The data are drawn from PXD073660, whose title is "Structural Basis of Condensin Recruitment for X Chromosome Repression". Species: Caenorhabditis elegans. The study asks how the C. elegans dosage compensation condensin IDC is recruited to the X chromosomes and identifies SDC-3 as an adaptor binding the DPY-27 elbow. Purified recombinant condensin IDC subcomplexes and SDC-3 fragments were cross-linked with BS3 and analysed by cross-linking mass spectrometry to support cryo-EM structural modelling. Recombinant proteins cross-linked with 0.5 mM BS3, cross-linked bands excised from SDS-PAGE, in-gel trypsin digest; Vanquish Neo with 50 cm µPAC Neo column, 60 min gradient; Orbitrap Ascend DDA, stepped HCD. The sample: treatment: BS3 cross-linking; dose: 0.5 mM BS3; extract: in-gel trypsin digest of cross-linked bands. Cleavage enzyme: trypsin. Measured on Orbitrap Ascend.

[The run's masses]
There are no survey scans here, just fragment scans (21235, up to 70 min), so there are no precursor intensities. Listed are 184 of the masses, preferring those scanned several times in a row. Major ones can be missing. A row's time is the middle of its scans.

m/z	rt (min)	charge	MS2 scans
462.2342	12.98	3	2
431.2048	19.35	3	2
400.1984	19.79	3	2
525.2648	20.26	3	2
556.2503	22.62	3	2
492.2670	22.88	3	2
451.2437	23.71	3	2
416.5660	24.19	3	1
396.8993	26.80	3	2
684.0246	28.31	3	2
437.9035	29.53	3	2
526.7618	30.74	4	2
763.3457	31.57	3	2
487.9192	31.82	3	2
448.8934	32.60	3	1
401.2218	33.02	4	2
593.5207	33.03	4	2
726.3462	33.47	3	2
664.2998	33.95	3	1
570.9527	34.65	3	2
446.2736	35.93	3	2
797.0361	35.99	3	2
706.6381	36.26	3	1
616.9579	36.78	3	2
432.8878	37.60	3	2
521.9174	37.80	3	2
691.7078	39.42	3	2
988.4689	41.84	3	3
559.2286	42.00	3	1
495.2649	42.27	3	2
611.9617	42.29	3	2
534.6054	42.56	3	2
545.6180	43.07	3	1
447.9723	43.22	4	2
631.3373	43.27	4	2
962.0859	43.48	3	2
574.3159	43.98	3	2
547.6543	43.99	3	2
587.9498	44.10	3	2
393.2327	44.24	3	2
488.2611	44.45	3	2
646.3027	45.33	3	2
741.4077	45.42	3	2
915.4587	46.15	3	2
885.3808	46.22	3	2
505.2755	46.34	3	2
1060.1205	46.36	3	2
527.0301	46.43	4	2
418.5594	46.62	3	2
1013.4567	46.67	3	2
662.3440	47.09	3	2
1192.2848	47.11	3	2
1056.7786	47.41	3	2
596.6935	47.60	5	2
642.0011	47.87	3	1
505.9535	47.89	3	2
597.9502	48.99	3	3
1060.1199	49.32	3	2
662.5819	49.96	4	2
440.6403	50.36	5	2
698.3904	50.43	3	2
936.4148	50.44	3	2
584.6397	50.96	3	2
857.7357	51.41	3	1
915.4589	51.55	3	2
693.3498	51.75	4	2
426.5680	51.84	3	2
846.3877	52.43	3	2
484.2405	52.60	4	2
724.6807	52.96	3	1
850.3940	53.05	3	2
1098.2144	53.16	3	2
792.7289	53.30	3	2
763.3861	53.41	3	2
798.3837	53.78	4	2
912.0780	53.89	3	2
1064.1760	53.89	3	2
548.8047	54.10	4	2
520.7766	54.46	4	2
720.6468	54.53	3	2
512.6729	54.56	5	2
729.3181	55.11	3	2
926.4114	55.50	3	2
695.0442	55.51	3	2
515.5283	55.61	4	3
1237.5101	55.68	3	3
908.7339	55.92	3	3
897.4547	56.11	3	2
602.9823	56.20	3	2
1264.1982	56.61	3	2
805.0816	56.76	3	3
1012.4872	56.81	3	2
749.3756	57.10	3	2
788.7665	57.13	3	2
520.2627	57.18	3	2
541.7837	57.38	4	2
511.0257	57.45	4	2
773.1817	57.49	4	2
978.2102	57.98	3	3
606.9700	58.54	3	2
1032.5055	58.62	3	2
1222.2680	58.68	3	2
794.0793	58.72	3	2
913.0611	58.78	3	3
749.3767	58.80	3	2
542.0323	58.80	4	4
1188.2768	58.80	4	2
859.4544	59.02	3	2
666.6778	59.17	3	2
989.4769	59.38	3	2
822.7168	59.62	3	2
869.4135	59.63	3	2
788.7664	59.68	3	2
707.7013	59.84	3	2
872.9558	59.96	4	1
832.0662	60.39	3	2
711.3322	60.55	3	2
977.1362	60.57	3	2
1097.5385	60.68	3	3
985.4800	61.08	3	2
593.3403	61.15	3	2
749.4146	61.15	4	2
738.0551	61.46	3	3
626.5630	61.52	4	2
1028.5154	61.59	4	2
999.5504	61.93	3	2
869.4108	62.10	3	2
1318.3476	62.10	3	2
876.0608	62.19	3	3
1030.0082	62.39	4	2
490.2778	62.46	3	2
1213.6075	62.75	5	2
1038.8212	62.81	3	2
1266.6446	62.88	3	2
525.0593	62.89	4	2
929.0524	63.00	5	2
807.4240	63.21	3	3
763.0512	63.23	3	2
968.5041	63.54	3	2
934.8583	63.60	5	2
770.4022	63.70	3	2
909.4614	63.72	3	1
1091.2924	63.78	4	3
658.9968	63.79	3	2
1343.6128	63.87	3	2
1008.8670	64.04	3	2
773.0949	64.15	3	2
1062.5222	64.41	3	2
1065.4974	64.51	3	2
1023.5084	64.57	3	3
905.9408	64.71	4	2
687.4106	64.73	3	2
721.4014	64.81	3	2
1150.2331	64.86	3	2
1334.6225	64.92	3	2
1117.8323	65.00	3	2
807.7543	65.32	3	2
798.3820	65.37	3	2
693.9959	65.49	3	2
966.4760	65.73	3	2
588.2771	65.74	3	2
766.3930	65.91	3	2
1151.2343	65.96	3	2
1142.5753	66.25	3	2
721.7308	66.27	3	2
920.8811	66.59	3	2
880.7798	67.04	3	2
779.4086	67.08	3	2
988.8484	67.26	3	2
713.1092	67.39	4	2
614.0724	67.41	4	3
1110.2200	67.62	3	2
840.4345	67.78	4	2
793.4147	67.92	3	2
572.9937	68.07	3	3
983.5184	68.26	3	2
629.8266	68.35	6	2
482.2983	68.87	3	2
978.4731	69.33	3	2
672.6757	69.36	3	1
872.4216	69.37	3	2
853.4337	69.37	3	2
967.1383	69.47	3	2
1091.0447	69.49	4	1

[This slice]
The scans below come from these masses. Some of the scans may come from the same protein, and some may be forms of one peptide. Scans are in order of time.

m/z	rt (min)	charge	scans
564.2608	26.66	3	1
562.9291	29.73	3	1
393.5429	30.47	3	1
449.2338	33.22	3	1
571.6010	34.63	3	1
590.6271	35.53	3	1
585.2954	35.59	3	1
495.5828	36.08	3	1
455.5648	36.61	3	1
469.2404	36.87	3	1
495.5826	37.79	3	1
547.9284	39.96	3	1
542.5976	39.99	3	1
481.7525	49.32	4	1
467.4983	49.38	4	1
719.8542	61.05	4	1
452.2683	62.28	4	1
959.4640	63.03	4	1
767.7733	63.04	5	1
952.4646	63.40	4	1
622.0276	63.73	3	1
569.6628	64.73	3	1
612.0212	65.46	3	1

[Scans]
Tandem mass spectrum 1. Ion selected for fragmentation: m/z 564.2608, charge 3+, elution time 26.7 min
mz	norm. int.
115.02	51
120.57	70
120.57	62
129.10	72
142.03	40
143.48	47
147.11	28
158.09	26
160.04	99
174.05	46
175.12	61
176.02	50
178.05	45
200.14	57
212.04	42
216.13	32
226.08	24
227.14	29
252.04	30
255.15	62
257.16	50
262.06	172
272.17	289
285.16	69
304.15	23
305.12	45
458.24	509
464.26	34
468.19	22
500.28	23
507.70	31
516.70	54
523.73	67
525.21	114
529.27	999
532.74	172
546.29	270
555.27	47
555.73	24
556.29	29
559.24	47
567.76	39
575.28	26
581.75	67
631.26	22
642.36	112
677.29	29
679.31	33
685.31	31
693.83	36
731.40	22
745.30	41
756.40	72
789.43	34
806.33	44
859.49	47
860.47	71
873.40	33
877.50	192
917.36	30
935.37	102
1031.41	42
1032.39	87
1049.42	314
What each peak is:
y1-17: 158.09
y1: 175.12
y2-17: 255.15
y2: 272.17
b2: 305.12
y4: 458.24
b7(2+): 468.19
b8-17(2+): 516.70
b8(2+): 525.21
y5: 529.27
b9(2+): 581.75
y6: 642.36
b5: 677.29
y12-17(2+): 685.31
y12(2+): 693.83
y7: 756.40
b6: 806.33
b7-18: 917.36
b7: 935.37
b8-18: 1031.41
b8-17: 1032.39
b8: 1049.42
Peptide: NW[Trp->Kynurenin]KEDEENIAGEPR
Chance of being right: 90%
From: Condensin complex subunit dpy-26 (dpy-26, G5EGE9)

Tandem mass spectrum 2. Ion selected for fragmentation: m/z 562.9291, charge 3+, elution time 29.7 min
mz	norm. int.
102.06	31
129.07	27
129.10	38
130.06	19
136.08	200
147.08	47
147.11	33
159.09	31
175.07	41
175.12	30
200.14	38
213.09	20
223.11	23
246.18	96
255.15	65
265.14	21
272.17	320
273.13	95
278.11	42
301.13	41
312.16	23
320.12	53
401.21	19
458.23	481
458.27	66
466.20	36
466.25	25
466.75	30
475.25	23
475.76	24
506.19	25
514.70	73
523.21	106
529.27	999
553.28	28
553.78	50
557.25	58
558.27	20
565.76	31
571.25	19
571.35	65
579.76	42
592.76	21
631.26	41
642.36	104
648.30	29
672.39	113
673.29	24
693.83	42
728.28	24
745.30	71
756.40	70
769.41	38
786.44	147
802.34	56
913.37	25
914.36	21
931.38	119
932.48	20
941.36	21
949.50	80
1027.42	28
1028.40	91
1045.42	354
Against scan 1, this peptide measures about 4.00 Da lighter. Recurring here: scan 1's y1, y2, y4, y5, y6, y7 and y12(2+). Moved by the same mass, divided by the ion's charge: that scan's b2 to 301.13, b5 to 673.29, b6 to 802.34, b7 to 931.38, b7(2+) to 466.20.
What each peak is:
E immonium: 102.06
internal AG: 129.07
W immonium: 159.09
y1: 175.12
y2-17: 255.15
y5(2+): 265.14
y2: 272.17
a2: 273.13
b2: 301.13
y3: 401.21
y4: 458.23
b7(2+): 466.20
b8-17(2+): 514.70
b8(2+): 523.21
y5: 529.27
precursor-17(3+): 557.25
b4: 558.27
b9-17(2+): 571.25
b9(2+): 579.76
y6: 642.36
b5: 673.29
y12(2+): 693.83
y7: 756.40
b6: 802.34
b7-18: 913.37
b7-17: 914.36
b7: 931.38
b8-18: 1027.42
b8-17: 1028.40
b8: 1045.42
Peptide: NWKEDEENIAGEPR
Chance of being right: 99%
From: Condensin complex subunit dpy-26 (dpy-26, G5EGE9)

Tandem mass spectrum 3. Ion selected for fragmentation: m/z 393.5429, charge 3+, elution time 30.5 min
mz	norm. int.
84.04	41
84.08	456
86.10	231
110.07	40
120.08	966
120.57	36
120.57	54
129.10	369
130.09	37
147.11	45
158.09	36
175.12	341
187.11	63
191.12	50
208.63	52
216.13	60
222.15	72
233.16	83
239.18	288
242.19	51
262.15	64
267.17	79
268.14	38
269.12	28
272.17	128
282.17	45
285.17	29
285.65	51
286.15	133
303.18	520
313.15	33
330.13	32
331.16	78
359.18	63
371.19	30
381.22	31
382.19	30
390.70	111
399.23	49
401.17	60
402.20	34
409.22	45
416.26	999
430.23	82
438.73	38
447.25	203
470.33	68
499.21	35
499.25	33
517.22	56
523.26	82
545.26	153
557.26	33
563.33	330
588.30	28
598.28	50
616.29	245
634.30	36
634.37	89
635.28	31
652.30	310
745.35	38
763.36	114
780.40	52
What each peak is:
Q-17 immonium: 84.04
K-17 immonium: 84.08
L/I immonium: 86.10
F immonium: 120.08
y1-17: 158.09
y1: 175.12
y3(2+): 208.63
b2: 216.13
y4(2+): 282.17
y2-18: 285.17
y2-17: 286.15
y2: 303.18
b3-18: 313.15
internal DVD: 330.13
b3: 331.16
y3-17: 399.23
internal DVDA: 401.17
y3: 416.26
b4: 430.23
b5: 545.26
y4: 563.33
a6: 588.30
b6-18: 598.28
b6: 616.29
y5: 634.37
b7-18: 745.35
b7: 763.36
Peptide: SKDVDAFLQR
Chance of being right: 99%
From: Condensin complex subunit dpy-26 (dpy-26, G5EGE9)

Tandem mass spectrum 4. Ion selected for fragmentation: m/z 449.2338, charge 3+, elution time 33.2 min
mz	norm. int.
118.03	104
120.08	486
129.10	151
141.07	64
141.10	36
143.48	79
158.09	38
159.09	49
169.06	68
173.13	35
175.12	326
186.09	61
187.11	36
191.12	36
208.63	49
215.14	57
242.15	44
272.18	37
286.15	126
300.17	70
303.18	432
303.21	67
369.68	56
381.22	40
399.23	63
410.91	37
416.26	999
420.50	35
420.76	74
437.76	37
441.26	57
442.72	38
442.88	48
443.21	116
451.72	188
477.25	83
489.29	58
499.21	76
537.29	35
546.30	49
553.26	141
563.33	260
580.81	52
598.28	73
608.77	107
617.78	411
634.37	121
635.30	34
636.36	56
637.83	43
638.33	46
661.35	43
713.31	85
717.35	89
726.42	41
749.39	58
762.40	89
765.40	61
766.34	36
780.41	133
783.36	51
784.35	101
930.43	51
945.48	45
Relative to scan 3, the neutral mass is about 167.07 Da heavier. Shared peaks include scan 3's y1, y2, y3, y3(2+), y4 and y5. Shifted by that mass: scan 3's b6 to 783.36 (b8 here), b7 to 930.43 (b9 here).
What each peak is:
F immonium: 120.08
a2: 158.09
b2-17: 169.06
y1: 175.12
b2: 186.09
y3(2+): 208.63
internal LQ: 242.15
y2-17: 286.15
y2: 303.18
y3-17: 399.23
y3: 416.26
y9(2+): 537.29
y4-17: 546.30
y4: 563.33
y10(2+): 580.81
y5: 634.37
y11(2+): 637.83
y11(2+) isotope: 638.33
y6: 749.39
b8-17: 766.34
b8: 783.36
b9: 930.43
y8: 945.48
Peptide: ANSKD[Dehydrated]VDAFLQR
Chance of being right: 75%
Not ruled out: ANSKDVD[Dehydrated]AFLQR, 10%; something else, 15%
Positional isomers that this scan does not fully resolve.
From: Condensin complex subunit dpy-26 (dpy-26, G5EGE9)

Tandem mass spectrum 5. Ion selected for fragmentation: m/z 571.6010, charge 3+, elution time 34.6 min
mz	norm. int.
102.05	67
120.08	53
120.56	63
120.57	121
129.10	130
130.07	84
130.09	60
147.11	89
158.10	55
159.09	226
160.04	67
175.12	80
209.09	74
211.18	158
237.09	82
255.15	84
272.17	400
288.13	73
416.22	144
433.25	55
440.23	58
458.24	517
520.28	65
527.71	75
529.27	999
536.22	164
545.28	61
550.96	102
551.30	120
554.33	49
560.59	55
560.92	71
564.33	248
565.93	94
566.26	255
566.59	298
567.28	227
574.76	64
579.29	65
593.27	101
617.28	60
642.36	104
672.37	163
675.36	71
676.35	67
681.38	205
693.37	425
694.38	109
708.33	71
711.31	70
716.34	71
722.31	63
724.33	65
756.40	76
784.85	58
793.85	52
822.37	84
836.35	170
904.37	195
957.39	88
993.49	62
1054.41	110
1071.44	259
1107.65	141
What each peak is:
E immonium: 102.05
W immonium: 159.09
y1: 175.12
y2-17: 255.15
y2: 272.17
y4-18: 440.23
y4: 458.24
b8-17(2+): 527.71
y5: 529.27
b8(2+): 536.22
precursor-17(3+): 565.93
y6: 642.36
y7: 756.40
b7: 957.39
b8-17: 1054.41
b8: 1071.44
Peptide: [Delta:H(2)C(2)]-NWKEDEENIAGEPR
Chance of being right: 35%
Not ruled out: something else, 65%
From: Condensin complex subunit dpy-26 (dpy-26, G5EGE9), if the peptide is right

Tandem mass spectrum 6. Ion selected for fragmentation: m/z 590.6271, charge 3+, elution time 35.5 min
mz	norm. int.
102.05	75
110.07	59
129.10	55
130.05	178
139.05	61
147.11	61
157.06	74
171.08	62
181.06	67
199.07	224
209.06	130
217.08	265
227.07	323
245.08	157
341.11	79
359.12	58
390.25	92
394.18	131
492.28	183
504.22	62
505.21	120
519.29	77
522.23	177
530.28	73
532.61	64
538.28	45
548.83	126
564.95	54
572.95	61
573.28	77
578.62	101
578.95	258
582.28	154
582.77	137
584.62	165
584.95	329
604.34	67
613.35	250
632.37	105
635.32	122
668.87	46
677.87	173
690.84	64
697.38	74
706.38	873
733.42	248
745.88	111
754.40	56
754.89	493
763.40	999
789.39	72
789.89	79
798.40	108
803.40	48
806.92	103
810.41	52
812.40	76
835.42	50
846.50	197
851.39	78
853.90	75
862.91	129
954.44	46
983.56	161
What each peak is:
E immonium: 102.05
H immonium: 110.07
y1-18: 129.10
a1: 130.05
y1: 147.11
a2: 217.08
b2-18: 227.07
b2: 245.08
b3-18: 341.11
b3: 359.12
y3: 390.25
y8(2+): 492.28
y4: 519.29
y14(3+): 538.28
y9(2+): 548.83
precursor-18(3+): 584.62
precursor-17(3+): 584.95
y10-18(2+): 604.34
y10(2+): 613.35
y5: 632.37
y11-18(2+): 668.87
y11(2+): 677.87
y12-18(2+): 697.38
y12(2+): 706.38
y6: 733.42
y13-18(2+): 754.40
y13-17(2+): 754.89
y13(2+): 763.40
y14-17(2+): 798.40
y14(2+): 806.92
y7: 846.50
y8: 983.56
Peptide: [Acetyl]-DSNGEEIHLTLESRK
Chance of being right: 85%
Not ruled out: something else, 15%
From: Condensin complex subunit dpy-26 (dpy-26, G5EGE9)

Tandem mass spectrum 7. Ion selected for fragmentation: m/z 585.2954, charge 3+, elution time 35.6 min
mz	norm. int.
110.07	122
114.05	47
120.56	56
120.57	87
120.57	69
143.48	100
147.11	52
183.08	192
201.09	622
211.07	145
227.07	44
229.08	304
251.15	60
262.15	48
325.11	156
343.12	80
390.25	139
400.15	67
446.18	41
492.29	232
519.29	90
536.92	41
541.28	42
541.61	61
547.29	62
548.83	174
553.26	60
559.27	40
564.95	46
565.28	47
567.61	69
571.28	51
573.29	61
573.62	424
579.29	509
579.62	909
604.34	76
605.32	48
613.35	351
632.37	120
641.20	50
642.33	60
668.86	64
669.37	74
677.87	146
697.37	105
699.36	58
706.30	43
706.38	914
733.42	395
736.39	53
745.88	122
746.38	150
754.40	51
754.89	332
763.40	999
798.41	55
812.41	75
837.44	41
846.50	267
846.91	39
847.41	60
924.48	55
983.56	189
Against scan 6, the neutral mass is about 16.00 Da lighter. Recurring here: scan 6's y7, y8, y8(2+), y9(2+), y10(2+), y11(2+), y12(2+) and y13(2+). Moved by the same mass: scan 6's b2 to 229.08, b3 to 343.12.
What each peak is:
H immonium: 110.07
a1: 114.05
y1: 147.11
a2: 201.09
b2-18: 211.07
b2: 229.08
internal IH: 251.15
b3-18: 325.11
b3: 343.12
y3: 390.25
b4: 400.15
b8-17(2+): 446.18
y8(2+): 492.29
y4: 519.29
y9(2+): 548.83
precursor-18(3+): 579.29
precursor-17(3+): 579.62
y10-18(2+): 604.34
y10(2+): 613.35
y5: 632.37
b6-17: 641.20
y11-18(2+): 668.86
y11-18(2+) isotope: 669.37
y11(2+): 677.87
y12-18(2+): 697.37
y12(2+): 706.38
y6: 733.42
y13-18(2+): 754.40
y13-17(2+): 754.89
y13(2+): 763.40
y14-17(2+): 798.41
y7: 846.50
y8: 983.56
Peptide: [Delta:H(2)C(2)]-DSNGEEIHLTLESRK
Chance of being right: 85%
Not ruled out: something else, 15%
From: Condensin complex subunit dpy-26 (dpy-26, G5EGE9)

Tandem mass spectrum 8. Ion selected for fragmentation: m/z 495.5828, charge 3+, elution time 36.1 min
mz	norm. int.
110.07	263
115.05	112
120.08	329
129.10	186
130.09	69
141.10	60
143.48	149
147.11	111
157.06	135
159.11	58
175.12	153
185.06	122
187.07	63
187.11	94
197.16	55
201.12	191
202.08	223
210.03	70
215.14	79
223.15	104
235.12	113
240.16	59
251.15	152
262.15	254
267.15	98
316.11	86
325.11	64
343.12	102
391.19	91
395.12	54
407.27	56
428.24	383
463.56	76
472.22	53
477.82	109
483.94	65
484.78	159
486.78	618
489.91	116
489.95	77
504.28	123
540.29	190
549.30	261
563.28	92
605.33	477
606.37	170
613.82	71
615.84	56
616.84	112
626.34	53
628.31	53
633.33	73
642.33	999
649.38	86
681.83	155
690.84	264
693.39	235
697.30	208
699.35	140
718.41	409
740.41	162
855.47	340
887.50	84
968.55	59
What each peak is:
H immonium: 110.07
y1: 175.12
b2-17: 185.06
internal GE: 187.07
b2: 202.08
internal LT: 215.14
internal IH-28: 223.15
internal IH: 251.15
y2: 262.15
internal GEE: 316.11
y3: 391.19
y7(2+): 428.24
y8(2+): 484.78
precursor-17(3+): 489.91
y4: 504.28
y9-18(2+): 540.29
y9(2+): 549.30
y5: 605.33
y10(2+): 613.82
y11-18(2+): 633.33
y11(2+): 642.33
y12-17(2+): 690.84
y12(2+): 699.35
y6: 718.41
y7: 855.47
y8: 968.55
Peptide: SNGEEIHLTLESR
Chance of being right: 99%
From: Condensin complex subunit dpy-26 (dpy-26, G5EGE9)

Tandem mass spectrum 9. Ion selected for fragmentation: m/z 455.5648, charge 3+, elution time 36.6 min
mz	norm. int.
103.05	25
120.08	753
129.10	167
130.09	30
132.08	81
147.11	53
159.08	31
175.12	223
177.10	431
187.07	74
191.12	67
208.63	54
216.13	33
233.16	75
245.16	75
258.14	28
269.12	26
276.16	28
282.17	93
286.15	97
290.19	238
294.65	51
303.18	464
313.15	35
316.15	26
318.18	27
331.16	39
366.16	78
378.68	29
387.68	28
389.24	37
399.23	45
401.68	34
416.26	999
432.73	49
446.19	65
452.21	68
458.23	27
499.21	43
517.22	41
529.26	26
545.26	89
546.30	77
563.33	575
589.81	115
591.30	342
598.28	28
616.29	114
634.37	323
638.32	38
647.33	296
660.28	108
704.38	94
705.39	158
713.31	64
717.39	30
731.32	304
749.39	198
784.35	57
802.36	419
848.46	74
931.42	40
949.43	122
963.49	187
Compared with scan 3, this peptide measures about 186.07 Da heavier. Recurring here: that scan's y1, y2, y3, y3(2+), y4, y4(2+) and y5. Shifted by that mass: that scan's b3 to 517.22 (b5 here), b4 to 616.29 (b6 here), b5 to 731.32 (b7 here), b6 to 802.36 (b8 here), b7 to 949.43 (b9 here).
What each peak is:
F immonium: 120.08
a2: 159.08
y1: 175.12
b2: 187.07
y3(2+): 208.63
internal SK: 216.13
y4(2+): 282.17
y2-17: 286.15
y2: 303.18
internal N[Deamidated]SK-18: 313.15
internal N[Deamidated]SK: 331.16
b7(2+): 366.16
y3-17: 399.23
b8(2+): 401.68
y3: 416.26
internal N[Deamidated]SKD: 446.19
internal KDVD: 458.23
b5-18: 499.21
b5: 517.22
y9(2+): 546.30
y4: 563.33
y10(2+): 589.81
b6-18: 598.28
b6: 616.29
y5: 634.37
y11-18(2+): 638.32
y11(2+): 647.33
b7-18: 713.31
b7: 731.32
y6: 749.39
b8-18: 784.35
b8: 802.36
y7: 848.46
b9-18: 931.42
b9: 949.43
y8: 963.49
Peptide: AN[Deamidated]SKDVDAFLQR
Chance of being right: 99%
From: Condensin complex subunit dpy-26 (dpy-26, G5EGE9)

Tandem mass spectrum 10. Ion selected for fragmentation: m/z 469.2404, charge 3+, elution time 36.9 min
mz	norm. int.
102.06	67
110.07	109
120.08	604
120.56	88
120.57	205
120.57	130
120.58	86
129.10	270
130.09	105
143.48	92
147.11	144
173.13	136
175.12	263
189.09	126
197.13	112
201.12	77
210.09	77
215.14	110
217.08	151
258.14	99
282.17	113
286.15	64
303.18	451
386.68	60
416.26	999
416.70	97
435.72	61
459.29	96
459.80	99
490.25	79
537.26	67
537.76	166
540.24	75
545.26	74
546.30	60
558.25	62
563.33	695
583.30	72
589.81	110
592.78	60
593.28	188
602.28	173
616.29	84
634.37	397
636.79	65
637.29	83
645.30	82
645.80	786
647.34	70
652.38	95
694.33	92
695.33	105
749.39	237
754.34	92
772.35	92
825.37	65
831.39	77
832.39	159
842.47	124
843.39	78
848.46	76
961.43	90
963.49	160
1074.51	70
Against scan 9, the neutral mass is about 41.03 Da heavier. Shared peaks include that scan's y4, y4(2+), y5, y6, y7, y8, y9(2+) and y10(2+). Moved by the same mass, divided by the ion's charge: that scan's b5 to 558.25, b7 to 772.35, b7(2+) to 386.68, b8 to 843.39.
What each peak is:
F immonium: 120.08
y1: 175.12
b2-18: 210.09
y4(2+): 282.17
y2-17: 286.15
y2: 303.18
b7(2+): 386.68
y3: 416.26
b5-18: 540.24
y9(2+): 546.30
b5: 558.25
y4: 563.33
y10(2+): 589.81
y5: 634.37
y6: 749.39
b7-18: 754.34
b7: 772.35
b8-18: 825.37
b8: 843.39
y7: 848.46
y8: 963.49
Peptide: [Acetyl]-ANSKDVDAFLQR
Chance of being right: 90%
From: Condensin complex subunit dpy-26 (dpy-26, G5EGE9)

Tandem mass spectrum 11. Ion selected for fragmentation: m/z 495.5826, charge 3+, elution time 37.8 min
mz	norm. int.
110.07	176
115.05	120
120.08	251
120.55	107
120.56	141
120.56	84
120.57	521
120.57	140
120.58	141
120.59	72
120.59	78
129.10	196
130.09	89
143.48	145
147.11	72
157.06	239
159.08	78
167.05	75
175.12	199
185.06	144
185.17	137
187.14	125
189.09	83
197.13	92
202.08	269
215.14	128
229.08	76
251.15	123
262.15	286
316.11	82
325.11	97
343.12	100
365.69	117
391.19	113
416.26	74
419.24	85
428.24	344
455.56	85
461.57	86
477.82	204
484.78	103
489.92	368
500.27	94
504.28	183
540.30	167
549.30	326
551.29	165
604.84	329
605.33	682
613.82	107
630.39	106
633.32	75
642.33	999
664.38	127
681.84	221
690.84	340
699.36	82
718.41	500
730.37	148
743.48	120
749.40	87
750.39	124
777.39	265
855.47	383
The same precursor as scan 8, but 2 min later. Shared peaks include scan 8's y6, y7, y7(2+), y8(2+), y9(2+), y10(2+), y11(2+) and y12(2+).
What each peak is:
H immonium: 110.07
y1: 175.12
b2-17: 185.06
internal LT-28: 187.14
internal LT-18: 197.13
b2: 202.08
internal LT: 215.14
internal IH: 251.15
y2: 262.15
internal GEE: 316.11
y3: 391.19
y7-18(2+): 419.24
y7(2+): 428.24
y8(2+): 484.78
y4: 504.28
y9-18(2+): 540.30
y9(2+): 549.30
y5: 605.33
y10(2+): 613.82
y11(2+): 642.33
y12-17(2+): 690.84
y12(2+): 699.36
y6: 718.41
y7: 855.47
Peptide: SNGEEIHLTLESR
Chance of being right: 99%
From: Condensin complex subunit dpy-26 (dpy-26, G5EGE9)

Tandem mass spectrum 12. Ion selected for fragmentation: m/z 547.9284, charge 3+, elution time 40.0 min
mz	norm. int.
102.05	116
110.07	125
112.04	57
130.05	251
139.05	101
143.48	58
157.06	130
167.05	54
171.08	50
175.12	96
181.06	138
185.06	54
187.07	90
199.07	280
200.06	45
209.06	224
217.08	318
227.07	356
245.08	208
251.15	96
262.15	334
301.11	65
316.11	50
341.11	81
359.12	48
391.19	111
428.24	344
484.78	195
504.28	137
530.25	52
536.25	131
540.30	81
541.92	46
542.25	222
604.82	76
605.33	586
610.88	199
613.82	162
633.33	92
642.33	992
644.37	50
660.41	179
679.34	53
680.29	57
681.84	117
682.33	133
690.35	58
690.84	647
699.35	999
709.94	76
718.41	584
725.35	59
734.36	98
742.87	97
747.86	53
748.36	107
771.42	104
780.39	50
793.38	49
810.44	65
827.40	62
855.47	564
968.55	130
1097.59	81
Relative to scan 6, this peptide measures about 128.10 Da lighter. Shared peaks include scan 6's b2 and b3. Shifted by that mass: that scan's y3 to 262.15 (y2 here), y4 to 391.19 (y3 here), y5 to 504.28 (y4 here), y6 to 605.33 (y5 here), y7 to 718.41 (y6 here).
What each peak is:
E immonium: 102.05
H immonium: 110.07
a1: 130.05
y1: 175.12
internal GE: 187.07
a2: 217.08
b2-18: 227.07
b2: 245.08
internal IH: 251.15
y2: 262.15
internal NGE: 301.11
internal GEE: 316.11
b3-18: 341.11
b3: 359.12
y3: 391.19
y7(2+): 428.24
y8(2+): 484.78
y4: 504.28
y9-18(2+): 540.30
precursor-18(3+): 541.92
precursor-17(3+): 542.25
y10-18(2+): 604.82
y5: 605.33
y10(2+): 613.82
y11-18(2+): 633.33
y11(2+): 642.33
y12-18(2+): 690.35
y12-17(2+): 690.84
y12(2+): 699.35
y6: 718.41
y13-17(2+): 734.36
y13(2+): 742.87
y7: 855.47
y8: 968.55
y9: 1097.59
Peptide: [Acetyl]-DSNGEEIHLTLESR
Chance of being right: 85%
Not ruled out: something else, 15%
From: Condensin complex subunit dpy-26 (dpy-26, G5EGE9)

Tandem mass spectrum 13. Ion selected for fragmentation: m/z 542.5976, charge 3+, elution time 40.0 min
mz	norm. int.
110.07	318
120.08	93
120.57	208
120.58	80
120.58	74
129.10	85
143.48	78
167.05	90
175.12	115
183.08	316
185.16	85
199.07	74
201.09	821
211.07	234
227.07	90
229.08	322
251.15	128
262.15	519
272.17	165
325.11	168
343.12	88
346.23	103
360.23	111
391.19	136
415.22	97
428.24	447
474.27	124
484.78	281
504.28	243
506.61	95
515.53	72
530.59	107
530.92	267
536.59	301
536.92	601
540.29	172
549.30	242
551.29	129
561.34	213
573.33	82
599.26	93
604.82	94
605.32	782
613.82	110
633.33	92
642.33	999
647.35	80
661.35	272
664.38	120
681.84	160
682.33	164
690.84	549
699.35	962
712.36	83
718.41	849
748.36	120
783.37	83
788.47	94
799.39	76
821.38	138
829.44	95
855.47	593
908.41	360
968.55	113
Relative to scan 7, the neutral mass is about 128.09 Da lighter. Recurring here: scan 7's b2 and b3. Moved by the same mass: that scan's y3 to 262.15 (y2 here), y4 to 391.19 (y3 here), y5 to 504.28 (y4 here), y6 to 605.32 (y5 here), y7 to 718.41 (y6 here).
What each peak is:
H immonium: 110.07
y1: 175.12
a2: 201.09
b2-18: 211.07
b2: 229.08
internal IH: 251.15
y2: 262.15
b3-18: 325.11
b3: 343.12
y3: 391.19
y7(2+): 428.24
y8(2+): 484.78
y4: 504.28
precursor-18(3+): 536.59
precursor-17(3+): 536.92
y9-18(2+): 540.29
y9(2+): 549.30
y10-18(2+): 604.82
y5: 605.32
y10(2+): 613.82
y11-18(2+): 633.33
y11(2+): 642.33
y12-17(2+): 690.84
y12(2+): 699.35
y6: 718.41
y7: 855.47
y8: 968.55
Peptide: [Delta:H(2)C(2)]-DSNGEEIHLTLESR
Chance of being right: 85%
Not ruled out: something else, 15%
From: Condensin complex subunit dpy-26 (dpy-26, G5EGE9)

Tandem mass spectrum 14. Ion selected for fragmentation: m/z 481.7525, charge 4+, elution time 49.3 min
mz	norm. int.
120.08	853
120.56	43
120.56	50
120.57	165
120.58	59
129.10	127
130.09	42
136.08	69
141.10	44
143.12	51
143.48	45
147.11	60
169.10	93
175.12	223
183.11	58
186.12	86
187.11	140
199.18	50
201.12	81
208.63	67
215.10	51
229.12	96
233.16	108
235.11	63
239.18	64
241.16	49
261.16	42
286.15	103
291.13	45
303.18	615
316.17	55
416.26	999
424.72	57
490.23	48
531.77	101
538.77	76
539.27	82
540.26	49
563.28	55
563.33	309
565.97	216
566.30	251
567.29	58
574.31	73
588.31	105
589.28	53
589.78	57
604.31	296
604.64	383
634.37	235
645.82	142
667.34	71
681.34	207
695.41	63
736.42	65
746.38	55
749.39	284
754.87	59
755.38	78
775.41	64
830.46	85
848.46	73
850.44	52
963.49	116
What each peak is:
F immonium: 120.08
y1: 175.12
internal DV-28: 187.11
a2: 201.12
y3(2+): 208.63
internal DV: 215.10
b2: 229.12
internal FL-28: 233.16
internal FL: 261.16
y2-17: 286.15
y2: 303.18
y3: 416.26
b9(2+): 538.77
b9(2+) isotope: 539.27
y4: 563.33
y14(3+): 565.97
y14(3+) isotope: 566.30
b10(2+): 588.31
y15(3+): 604.31
y15(3+) isotope: 604.64
y5: 634.37
b11(2+): 645.82
b12(2+): 681.34
b6: 746.38
y6: 749.39
b13(2+): 754.87
b13(2+) isotope: 755.38
y7: 848.46
y8: 963.49
Peptide: IDFK[Carbamidomethyl]ANSKDVDAFLQR
Chance of being right: 45%
Not ruled out: [Carbamidomethyl]-IDFKANSKDVDAFLQR, 15%; IDFKANSK[Carbamidomethyl]DVDAFLQR, 5%; something else, 35%
Positional isomers that this scan does not fully resolve.
From: Condensin complex subunit dpy-26 (dpy-26, G5EGE9), if the peptide is right

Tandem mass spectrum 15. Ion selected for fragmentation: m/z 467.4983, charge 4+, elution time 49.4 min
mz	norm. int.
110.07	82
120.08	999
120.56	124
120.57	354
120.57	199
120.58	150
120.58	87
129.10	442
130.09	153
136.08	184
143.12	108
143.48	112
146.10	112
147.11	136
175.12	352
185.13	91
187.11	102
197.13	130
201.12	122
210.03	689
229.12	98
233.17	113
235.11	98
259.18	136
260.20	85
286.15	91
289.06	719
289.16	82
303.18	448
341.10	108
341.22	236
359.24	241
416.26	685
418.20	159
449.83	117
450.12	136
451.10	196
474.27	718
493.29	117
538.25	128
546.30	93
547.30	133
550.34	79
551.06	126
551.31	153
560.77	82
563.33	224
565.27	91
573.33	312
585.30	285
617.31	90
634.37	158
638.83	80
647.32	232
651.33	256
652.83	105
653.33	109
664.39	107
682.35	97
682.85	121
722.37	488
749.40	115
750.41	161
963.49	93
Against scan 3, the neutral mass is about 688.36 Da heavier. Recurring here: that scan's y1, y2, y3, y4 and y5.
What each peak is:
F immonium: 120.08
y1: 175.12
a2: 201.12
b2: 229.12
y2-17: 286.15
y2: 303.18
y3: 416.26
y9(2+): 546.30
y4: 563.33
y15(3+): 585.30
b11(2+): 617.31
y5: 634.37
b12(2+): 652.83
b12(2+) isotope: 653.33
y12(2+): 682.35
y12(2+) isotope: 682.85
y6: 749.40
y8: 963.49
Peptide: IDFKANSKDVDAFLQR
Chance of being right: 99%
From: Condensin complex subunit dpy-26 (dpy-26, G5EGE9)

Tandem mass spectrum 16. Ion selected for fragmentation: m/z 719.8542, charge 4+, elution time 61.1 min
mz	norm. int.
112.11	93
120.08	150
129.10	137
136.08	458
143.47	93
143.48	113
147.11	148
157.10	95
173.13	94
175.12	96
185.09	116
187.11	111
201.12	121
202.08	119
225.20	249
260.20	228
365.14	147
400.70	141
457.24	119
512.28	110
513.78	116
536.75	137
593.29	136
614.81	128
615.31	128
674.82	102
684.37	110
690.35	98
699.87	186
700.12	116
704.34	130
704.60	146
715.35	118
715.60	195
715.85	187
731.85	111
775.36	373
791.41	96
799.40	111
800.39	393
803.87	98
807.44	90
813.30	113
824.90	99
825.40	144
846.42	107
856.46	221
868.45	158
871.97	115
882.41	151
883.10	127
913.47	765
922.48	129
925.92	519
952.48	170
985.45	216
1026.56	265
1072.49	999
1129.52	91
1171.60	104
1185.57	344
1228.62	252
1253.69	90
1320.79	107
What each peak is:
y1-18: 129.10
Y immonium: 136.08
y1: 147.11
internal LS-28: 173.13
internal VS: 187.11
internal LS: 201.12
internal SN: 202.08
y2: 260.20
internal SNY: 365.14
b7(2+): 400.70
b8(2+): 457.24
y4: 512.28
b9(2+): 513.78
y10(2+): 536.75
y11(2+): 593.29
b11(2+): 614.81
b11(2+) isotope: 615.31
y12(2+): 674.82
y6: 684.37
precursor-18(4+): 715.35
precursor-17(4+): 715.60
precursor-17(4+) isotope: 715.85
y13(2+): 731.85
y14(2+): 775.36
y7: 799.40
b7: 800.39
y15(2+): 824.90
y15(2+) isotope: 825.40
b15(2+): 846.42
y16(2+): 882.41
b8: 913.47
y17(2+): 925.92
y9: 985.45
b9: 1026.56
y10: 1072.49
y11: 1185.57
b11: 1228.62
Peptide: ATD[Carbamidomethyl]LRADLLSDVSNYISADDTAHDLK
Chance of being right: 25%
Not ruled out: ATDLRAD[Carbamidomethyl]LLSDVSNYISADDTAHDLK, 25%; [Carbamidomethyl]-ATDLRADLLSDVSNYISADDTAHDLK, 15%; something else, 35%
Positional isomers that this scan does not fully resolve.
From: Condensin complex subunit dpy-26 (dpy-26, G5EGE9), if the peptide is right

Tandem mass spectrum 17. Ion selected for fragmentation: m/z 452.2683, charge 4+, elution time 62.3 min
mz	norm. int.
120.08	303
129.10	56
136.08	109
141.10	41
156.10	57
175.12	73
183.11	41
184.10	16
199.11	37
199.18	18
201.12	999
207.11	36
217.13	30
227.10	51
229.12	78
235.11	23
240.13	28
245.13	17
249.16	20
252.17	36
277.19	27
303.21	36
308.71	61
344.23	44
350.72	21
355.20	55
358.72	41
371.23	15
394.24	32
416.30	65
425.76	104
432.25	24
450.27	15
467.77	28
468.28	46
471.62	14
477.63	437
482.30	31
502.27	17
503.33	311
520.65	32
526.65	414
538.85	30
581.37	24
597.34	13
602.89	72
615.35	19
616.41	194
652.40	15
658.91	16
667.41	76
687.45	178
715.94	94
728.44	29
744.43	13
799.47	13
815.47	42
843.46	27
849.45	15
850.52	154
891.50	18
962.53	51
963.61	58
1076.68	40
What each peak is:
F immonium: 120.08
Y immonium: 136.08
y1: 175.12
internal PE-28: 199.11
a2: 201.12
internal YA-28: 207.11
internal FP-28: 217.13
internal PE: 227.10
b2: 229.12
internal YA: 235.11
internal FP: 245.13
y4(2+): 252.17
y2: 303.21
y5(2+): 308.71
y6(2+): 344.23
internal PEK: 355.20
internal EKL: 371.23
y3: 416.30
y7(2+): 425.76
internal PEKL: 468.28
y12(3+): 477.63
y8(2+): 482.30
internal FPEK: 502.27
y4: 503.33
y13(3+): 526.65
y9(2+): 538.85
internal PEKLI: 581.37
y10(2+): 602.89
y5: 616.41
y11(2+): 667.41
y6: 687.45
y12(2+): 715.94
internal PEKLIY: 744.43
a7: 815.47
b7: 843.46
y7: 850.52
y9: 1076.68
Peptide: DIFPEKLIYALSIKR
Chance of being right: 99%
From: Condensin complex subunit dpy-26 (dpy-26, G5EGE9)

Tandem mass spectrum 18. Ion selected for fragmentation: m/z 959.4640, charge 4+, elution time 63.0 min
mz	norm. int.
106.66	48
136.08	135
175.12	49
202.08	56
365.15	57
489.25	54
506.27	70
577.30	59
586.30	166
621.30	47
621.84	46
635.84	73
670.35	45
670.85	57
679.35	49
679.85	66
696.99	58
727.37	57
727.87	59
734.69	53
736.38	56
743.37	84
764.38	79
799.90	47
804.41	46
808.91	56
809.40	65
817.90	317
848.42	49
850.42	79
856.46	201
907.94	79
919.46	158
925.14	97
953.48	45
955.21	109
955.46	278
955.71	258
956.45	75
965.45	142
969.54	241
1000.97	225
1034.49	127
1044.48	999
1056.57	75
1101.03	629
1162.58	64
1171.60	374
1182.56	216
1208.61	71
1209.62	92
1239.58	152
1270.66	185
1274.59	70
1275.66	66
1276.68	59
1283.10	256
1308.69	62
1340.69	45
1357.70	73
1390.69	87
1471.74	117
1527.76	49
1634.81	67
What each peak is:
Y immonium: 136.08
y1: 175.12
internal SN: 202.08
internal SNY: 365.15
y3-17: 489.25
y3: 506.27
b11-18(2+): 577.30
b11(2+): 586.30
y4: 621.30
b12(2+): 635.84
b13-18(2+): 670.35
b13-18(2+) isotope: 670.85
b13(2+): 679.35
b13(2+) isotope: 679.85
b14-18(2+): 727.37
b14-18(2+) isotope: 727.87
b14(2+): 736.38
b7: 743.37
y12(2+): 764.38
y13(2+): 799.90
b15(2+): 817.90
y6: 848.42
y14(2+): 850.42
b8: 856.46
y15(2+): 907.94
y7: 919.46
b18(2+): 953.48
precursor-17(4+): 955.21
precursor-17(4+) isotope: 955.46
precursor-17(4+) 2nd isotope: 955.71
y16-18(2+): 956.45
y16(2+): 965.45
b9: 969.54
y17(2+): 1000.97
y8: 1034.49
y18(2+): 1044.48
b10: 1056.57
y19(2+): 1101.03
y9: 1162.58
b11: 1171.60
y20(2+): 1182.56
y21(2+): 1239.58
b12: 1270.66
y22-17(2+): 1274.59
y22(2+): 1283.10
b13: 1357.70
y11: 1390.69
b14: 1471.74
y12: 1527.76
b15: 1634.81
Peptide: ATDLRADLLSDVSNYISADDTAHDLKDANIDW[Dioxidation]LR
Chance of being right: 85%
Not ruled out: something else, 15%
From: Condensin complex subunit dpy-26 (dpy-26, G5EGE9)

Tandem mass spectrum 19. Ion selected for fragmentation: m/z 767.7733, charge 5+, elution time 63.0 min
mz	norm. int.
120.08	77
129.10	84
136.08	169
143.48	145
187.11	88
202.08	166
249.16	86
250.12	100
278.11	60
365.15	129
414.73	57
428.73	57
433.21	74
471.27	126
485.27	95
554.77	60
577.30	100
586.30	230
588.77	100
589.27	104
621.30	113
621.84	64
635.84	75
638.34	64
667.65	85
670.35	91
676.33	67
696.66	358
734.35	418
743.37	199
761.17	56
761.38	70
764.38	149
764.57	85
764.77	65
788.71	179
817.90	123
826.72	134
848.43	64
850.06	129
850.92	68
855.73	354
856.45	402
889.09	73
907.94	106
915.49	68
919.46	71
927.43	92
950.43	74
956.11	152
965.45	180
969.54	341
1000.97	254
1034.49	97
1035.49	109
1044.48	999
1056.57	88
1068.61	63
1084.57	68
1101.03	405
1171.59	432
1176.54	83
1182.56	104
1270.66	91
Same neutral mass as scan 18, at another charge and at about the same time. Recurring here: scan 18's y8, y12(2+), y15(2+), y16(2+), y17(2+), y18(2+), y19(2+) and y20(2+).
What each peak is:
Y immonium: 136.08
internal VS: 187.11
internal SN: 202.08
internal NY-28: 250.12
internal NY: 278.11
internal SNY: 365.15
b8(2+): 428.73
b9(2+): 485.27
b11-18(2+): 577.30
b11(2+): 586.30
y4: 621.30
b12(2+): 635.84
y10(2+): 638.34
y17(3+): 667.65
b13-18(2+): 670.35
y18(3+): 696.66
y19(3+): 734.35
b7: 743.37
y12(2+): 764.38
y20(3+): 788.71
b15(2+): 817.90
y21(3+): 826.72
y6: 848.43
y22(3+): 855.73
b8: 856.45
y15(2+): 907.94
y7: 919.46
y25(3+): 956.11
y16(2+): 965.45
b9: 969.54
y17(2+): 1000.97
y8: 1034.49
y18-18(2+): 1035.49
y18(2+): 1044.48
b10: 1056.57
y19(2+): 1101.03
b11: 1171.59
y20(2+): 1182.56
b12: 1270.66
Peptide: ATDLRADLLSDVSNYISADDTAHDLKDANIDW[Dioxidation]LR
Chance of being right: 85%
Not ruled out: something else, 15%
From: Condensin complex subunit dpy-26 (dpy-26, G5EGE9)

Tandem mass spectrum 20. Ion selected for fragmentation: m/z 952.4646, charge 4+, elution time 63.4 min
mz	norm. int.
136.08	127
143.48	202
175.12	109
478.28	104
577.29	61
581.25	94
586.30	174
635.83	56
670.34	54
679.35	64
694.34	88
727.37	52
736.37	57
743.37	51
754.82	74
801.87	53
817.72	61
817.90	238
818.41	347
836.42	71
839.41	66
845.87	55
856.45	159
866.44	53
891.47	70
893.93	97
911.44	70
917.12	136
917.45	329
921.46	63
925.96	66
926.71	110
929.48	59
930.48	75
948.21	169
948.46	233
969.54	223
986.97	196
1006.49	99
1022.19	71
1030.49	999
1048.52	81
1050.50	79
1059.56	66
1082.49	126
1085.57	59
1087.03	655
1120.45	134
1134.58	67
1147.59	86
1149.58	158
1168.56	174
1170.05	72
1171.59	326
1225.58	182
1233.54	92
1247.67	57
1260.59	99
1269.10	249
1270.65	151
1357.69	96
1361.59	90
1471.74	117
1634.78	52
Relative to scan 18, this peptide measures about 28.00 Da lighter. Recurring here: scan 18's b12(2+), b13, b13(2+), b14, b14(2+), b15, b15(2+) and y1. Shifted by that mass, divided by the ion's charge: that scan's y3 to 478.28, y7 to 891.47, y8 to 1006.49, y9 to 1134.58, y14(2+) to 836.42.
What each peak is:
Y immonium: 136.08
y1: 175.12
y3: 478.28
b11-18(2+): 577.29
b11(2+): 586.30
b12(2+): 635.83
b13-18(2+): 670.34
b13(2+): 679.35
b14-18(2+): 727.37
b14(2+): 736.37
b7: 743.37
b15(2+): 817.90
b15(2+) isotope: 818.41
y14(2+): 836.42
b8: 856.45
y7: 891.47
y15(2+): 893.93
precursor-17(4+): 948.21
precursor-17(4+) isotope: 948.46
b9: 969.54
y17(2+): 986.97
y8: 1006.49
y18(2+): 1030.49
y19(2+): 1087.03
y9: 1134.58
y20(2+): 1168.56
b11: 1171.59
y21(2+): 1225.58
y10: 1247.67
y22-17(2+): 1260.59
y22(2+): 1269.10
b12: 1270.65
b13: 1357.69
b14: 1471.74
b15: 1634.78
Peptide: ATDLRADLLSDVSNYISADDTAHDLKDANIDW[Trp->Kynurenin]LR
Chance of being right: 85%
Not ruled out: something else, 15%
From: Condensin complex subunit dpy-26 (dpy-26, G5EGE9)

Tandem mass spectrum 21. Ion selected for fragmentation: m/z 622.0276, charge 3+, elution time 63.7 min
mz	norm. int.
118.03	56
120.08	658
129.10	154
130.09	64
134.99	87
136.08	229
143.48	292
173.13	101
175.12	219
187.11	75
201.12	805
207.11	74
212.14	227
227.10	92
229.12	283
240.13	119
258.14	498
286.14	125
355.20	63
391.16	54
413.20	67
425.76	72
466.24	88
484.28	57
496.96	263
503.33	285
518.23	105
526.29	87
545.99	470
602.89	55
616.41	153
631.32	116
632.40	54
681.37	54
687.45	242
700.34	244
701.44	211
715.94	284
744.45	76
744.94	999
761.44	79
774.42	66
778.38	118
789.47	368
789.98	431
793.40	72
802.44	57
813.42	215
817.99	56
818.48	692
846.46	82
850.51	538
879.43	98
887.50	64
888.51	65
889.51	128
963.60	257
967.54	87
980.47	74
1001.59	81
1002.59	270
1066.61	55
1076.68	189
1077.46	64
What each peak is: none made
Peptide: no confident match

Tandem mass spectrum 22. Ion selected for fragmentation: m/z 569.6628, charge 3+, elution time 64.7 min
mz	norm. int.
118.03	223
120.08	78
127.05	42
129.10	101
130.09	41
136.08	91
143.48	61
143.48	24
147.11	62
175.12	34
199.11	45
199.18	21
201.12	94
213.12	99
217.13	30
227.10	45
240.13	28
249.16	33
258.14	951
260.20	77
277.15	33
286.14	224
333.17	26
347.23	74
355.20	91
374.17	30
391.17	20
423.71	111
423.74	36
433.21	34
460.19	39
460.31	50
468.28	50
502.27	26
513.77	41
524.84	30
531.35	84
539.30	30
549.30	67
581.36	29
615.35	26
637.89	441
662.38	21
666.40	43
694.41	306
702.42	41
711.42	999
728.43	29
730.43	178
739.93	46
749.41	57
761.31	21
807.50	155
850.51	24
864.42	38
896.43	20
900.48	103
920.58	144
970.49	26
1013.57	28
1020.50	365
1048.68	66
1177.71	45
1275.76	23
What each peak is:
F immonium: 120.08
y1-18: 129.10
y1-17: 130.09
Y immonium: 136.08
y1: 147.11
internal PE-28: 199.11
internal LS: 201.12
internal PE: 227.10
internal IY-28: 249.16
a2: 258.14
y2: 260.20
internal IY: 277.15
b2: 286.14
y3: 347.23
internal PEK: 355.20
internal FPE: 374.17
b3: 433.21
y4: 460.31
internal PEKL: 468.28
internal FPEK: 502.27
y9(2+): 524.84
y5: 531.35
internal PEKLI: 581.36
y11(2+): 637.89
y6: 694.41
y12-18(2+): 702.42
y12(2+): 711.42
y7: 807.50
b7: 900.48
y8: 920.58
b8: 1013.57
y9: 1048.68
y10: 1177.71
Peptide: [Carbamidomethyl]-DIFPEKLIYALSIK
Chance of being right: 50%
Not ruled out: D[Carbamidomethyl]IFPEKLIYALSIK, 20%; something else, 30%
Positional isomers that this scan does not fully resolve.
From: Condensin complex subunit dpy-26 (dpy-26, G5EGE9), if the peptide is right

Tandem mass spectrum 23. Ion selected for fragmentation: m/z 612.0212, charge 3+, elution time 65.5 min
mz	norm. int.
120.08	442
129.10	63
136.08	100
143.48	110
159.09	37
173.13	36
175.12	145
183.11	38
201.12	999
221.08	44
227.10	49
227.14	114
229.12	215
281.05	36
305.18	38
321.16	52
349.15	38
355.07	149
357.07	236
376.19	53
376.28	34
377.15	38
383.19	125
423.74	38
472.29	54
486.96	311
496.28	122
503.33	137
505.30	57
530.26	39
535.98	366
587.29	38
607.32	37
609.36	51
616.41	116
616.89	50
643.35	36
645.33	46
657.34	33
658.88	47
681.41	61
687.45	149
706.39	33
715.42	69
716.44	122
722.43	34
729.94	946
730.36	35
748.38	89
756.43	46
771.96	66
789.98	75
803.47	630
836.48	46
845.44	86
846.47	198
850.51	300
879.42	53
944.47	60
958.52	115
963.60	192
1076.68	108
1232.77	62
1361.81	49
Compared with scan 17, the neutral mass is about 28.00 Da heavier. Shared peaks include scan 17's b2, y1, y4, y5, y6, y7 and y9. Moved by the same mass, divided by the ion's charge: that scan's y10(2+) to 616.89, y11(2+) to 681.41, y12(2+) to 729.94, y12(3+) to 486.96, y13(3+) to 535.98.
What each peak is:
F immonium: 120.08
Y immonium: 136.08
y1: 175.12
a2: 201.12
internal PE: 227.10
b2: 229.12
b3: 376.19
internal PEK[Formyl]: 383.19
y12(3+): 486.96
internal PEK[Formyl]L: 496.28
y4: 503.33
internal FPEK[Formyl]: 530.26
y13(3+): 535.98
internal PEK[Formyl]LI: 609.36
y5: 616.41
y10(2+): 616.89
y11(2+): 681.41
y6: 687.45
y12(2+): 729.94
y13(2+): 803.47
y7: 850.51
y8: 963.60
y9: 1076.68
y10: 1232.77
y11: 1361.81
Peptide: DIFPEK[Formyl]LIYALSIKR
Chance of being right: 90%
From: Condensin complex subunit dpy-26 (dpy-26, G5EGE9)

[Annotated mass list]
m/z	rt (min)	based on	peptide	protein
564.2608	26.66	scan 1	NW[Trp->Kynurenin]KEDEENIAGEPR	dpy-26
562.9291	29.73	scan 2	NWKEDEENIAGEPR	dpy-26
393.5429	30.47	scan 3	SKDVDAFLQR	dpy-26
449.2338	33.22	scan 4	ANSKD[Dehydrated]VDAFLQR (site uncertain)	dpy-26
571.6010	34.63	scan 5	[Delta:H(2)C(2)]-NWKEDEENIAGEPR (only a guess)	dpy-26, if the peptide is right
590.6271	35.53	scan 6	[Acetyl]-DSNGEEIHLTLESRK	dpy-26
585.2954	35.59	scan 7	[Delta:H(2)C(2)]-DSNGEEIHLTLESRK	dpy-26
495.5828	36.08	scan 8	SNGEEIHLTLESR	dpy-26
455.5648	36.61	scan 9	AN[Deamidated]SKDVDAFLQR	dpy-26
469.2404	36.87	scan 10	[Acetyl]-ANSKDVDAFLQR	dpy-26
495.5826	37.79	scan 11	SNGEEIHLTLESR	dpy-26
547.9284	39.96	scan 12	[Acetyl]-DSNGEEIHLTLESR	dpy-26
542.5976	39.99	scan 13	[Delta:H(2)C(2)]-DSNGEEIHLTLESR	dpy-26
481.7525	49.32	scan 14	IDFK[Carbamidomethyl]ANSKDVDAFLQR (only a guess)	dpy-26, if the peptide is right
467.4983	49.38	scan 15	IDFKANSKDVDAFLQR	dpy-26
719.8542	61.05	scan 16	ATD[Carbamidomethyl]LRADLLSDVSNYISADDTAHDLK (only a guess)	dpy-26, if the peptide is right
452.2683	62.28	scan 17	DIFPEKLIYALSIKR	dpy-26
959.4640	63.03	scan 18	ATDLRADLLSDVSNYISADDTAHDLKDANIDW[Dioxidation]LR	dpy-26
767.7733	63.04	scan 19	ATDLRADLLSDVSNYISADDTAHDLKDANIDW[Dioxidation]LR	dpy-26
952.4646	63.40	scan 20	ATDLRADLLSDVSNYISADDTAHDLKDANIDW[Trp->Kynurenin]LR	dpy-26
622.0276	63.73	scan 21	no label	-
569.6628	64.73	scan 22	[Carbamidomethyl]-DIFPEKLIYALSIK (uncertain)	dpy-26, if the peptide is right
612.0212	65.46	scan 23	DIFPEK[Formyl]LIYALSIKR	dpy-26

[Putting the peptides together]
- Scans 1, 2, 3, 4, 6, 7, 8, 9, 10, 11, 12, 13, 15, 17, 18, 19, 20 and 23: 9 peptides of Condensin complex subunit dpy-26 (dpy-26, G5EGE9). These scans cover residues 134-148 and 185-263 of its 1263 residues. Scans 5, 14, 16 and 22 may belong here too.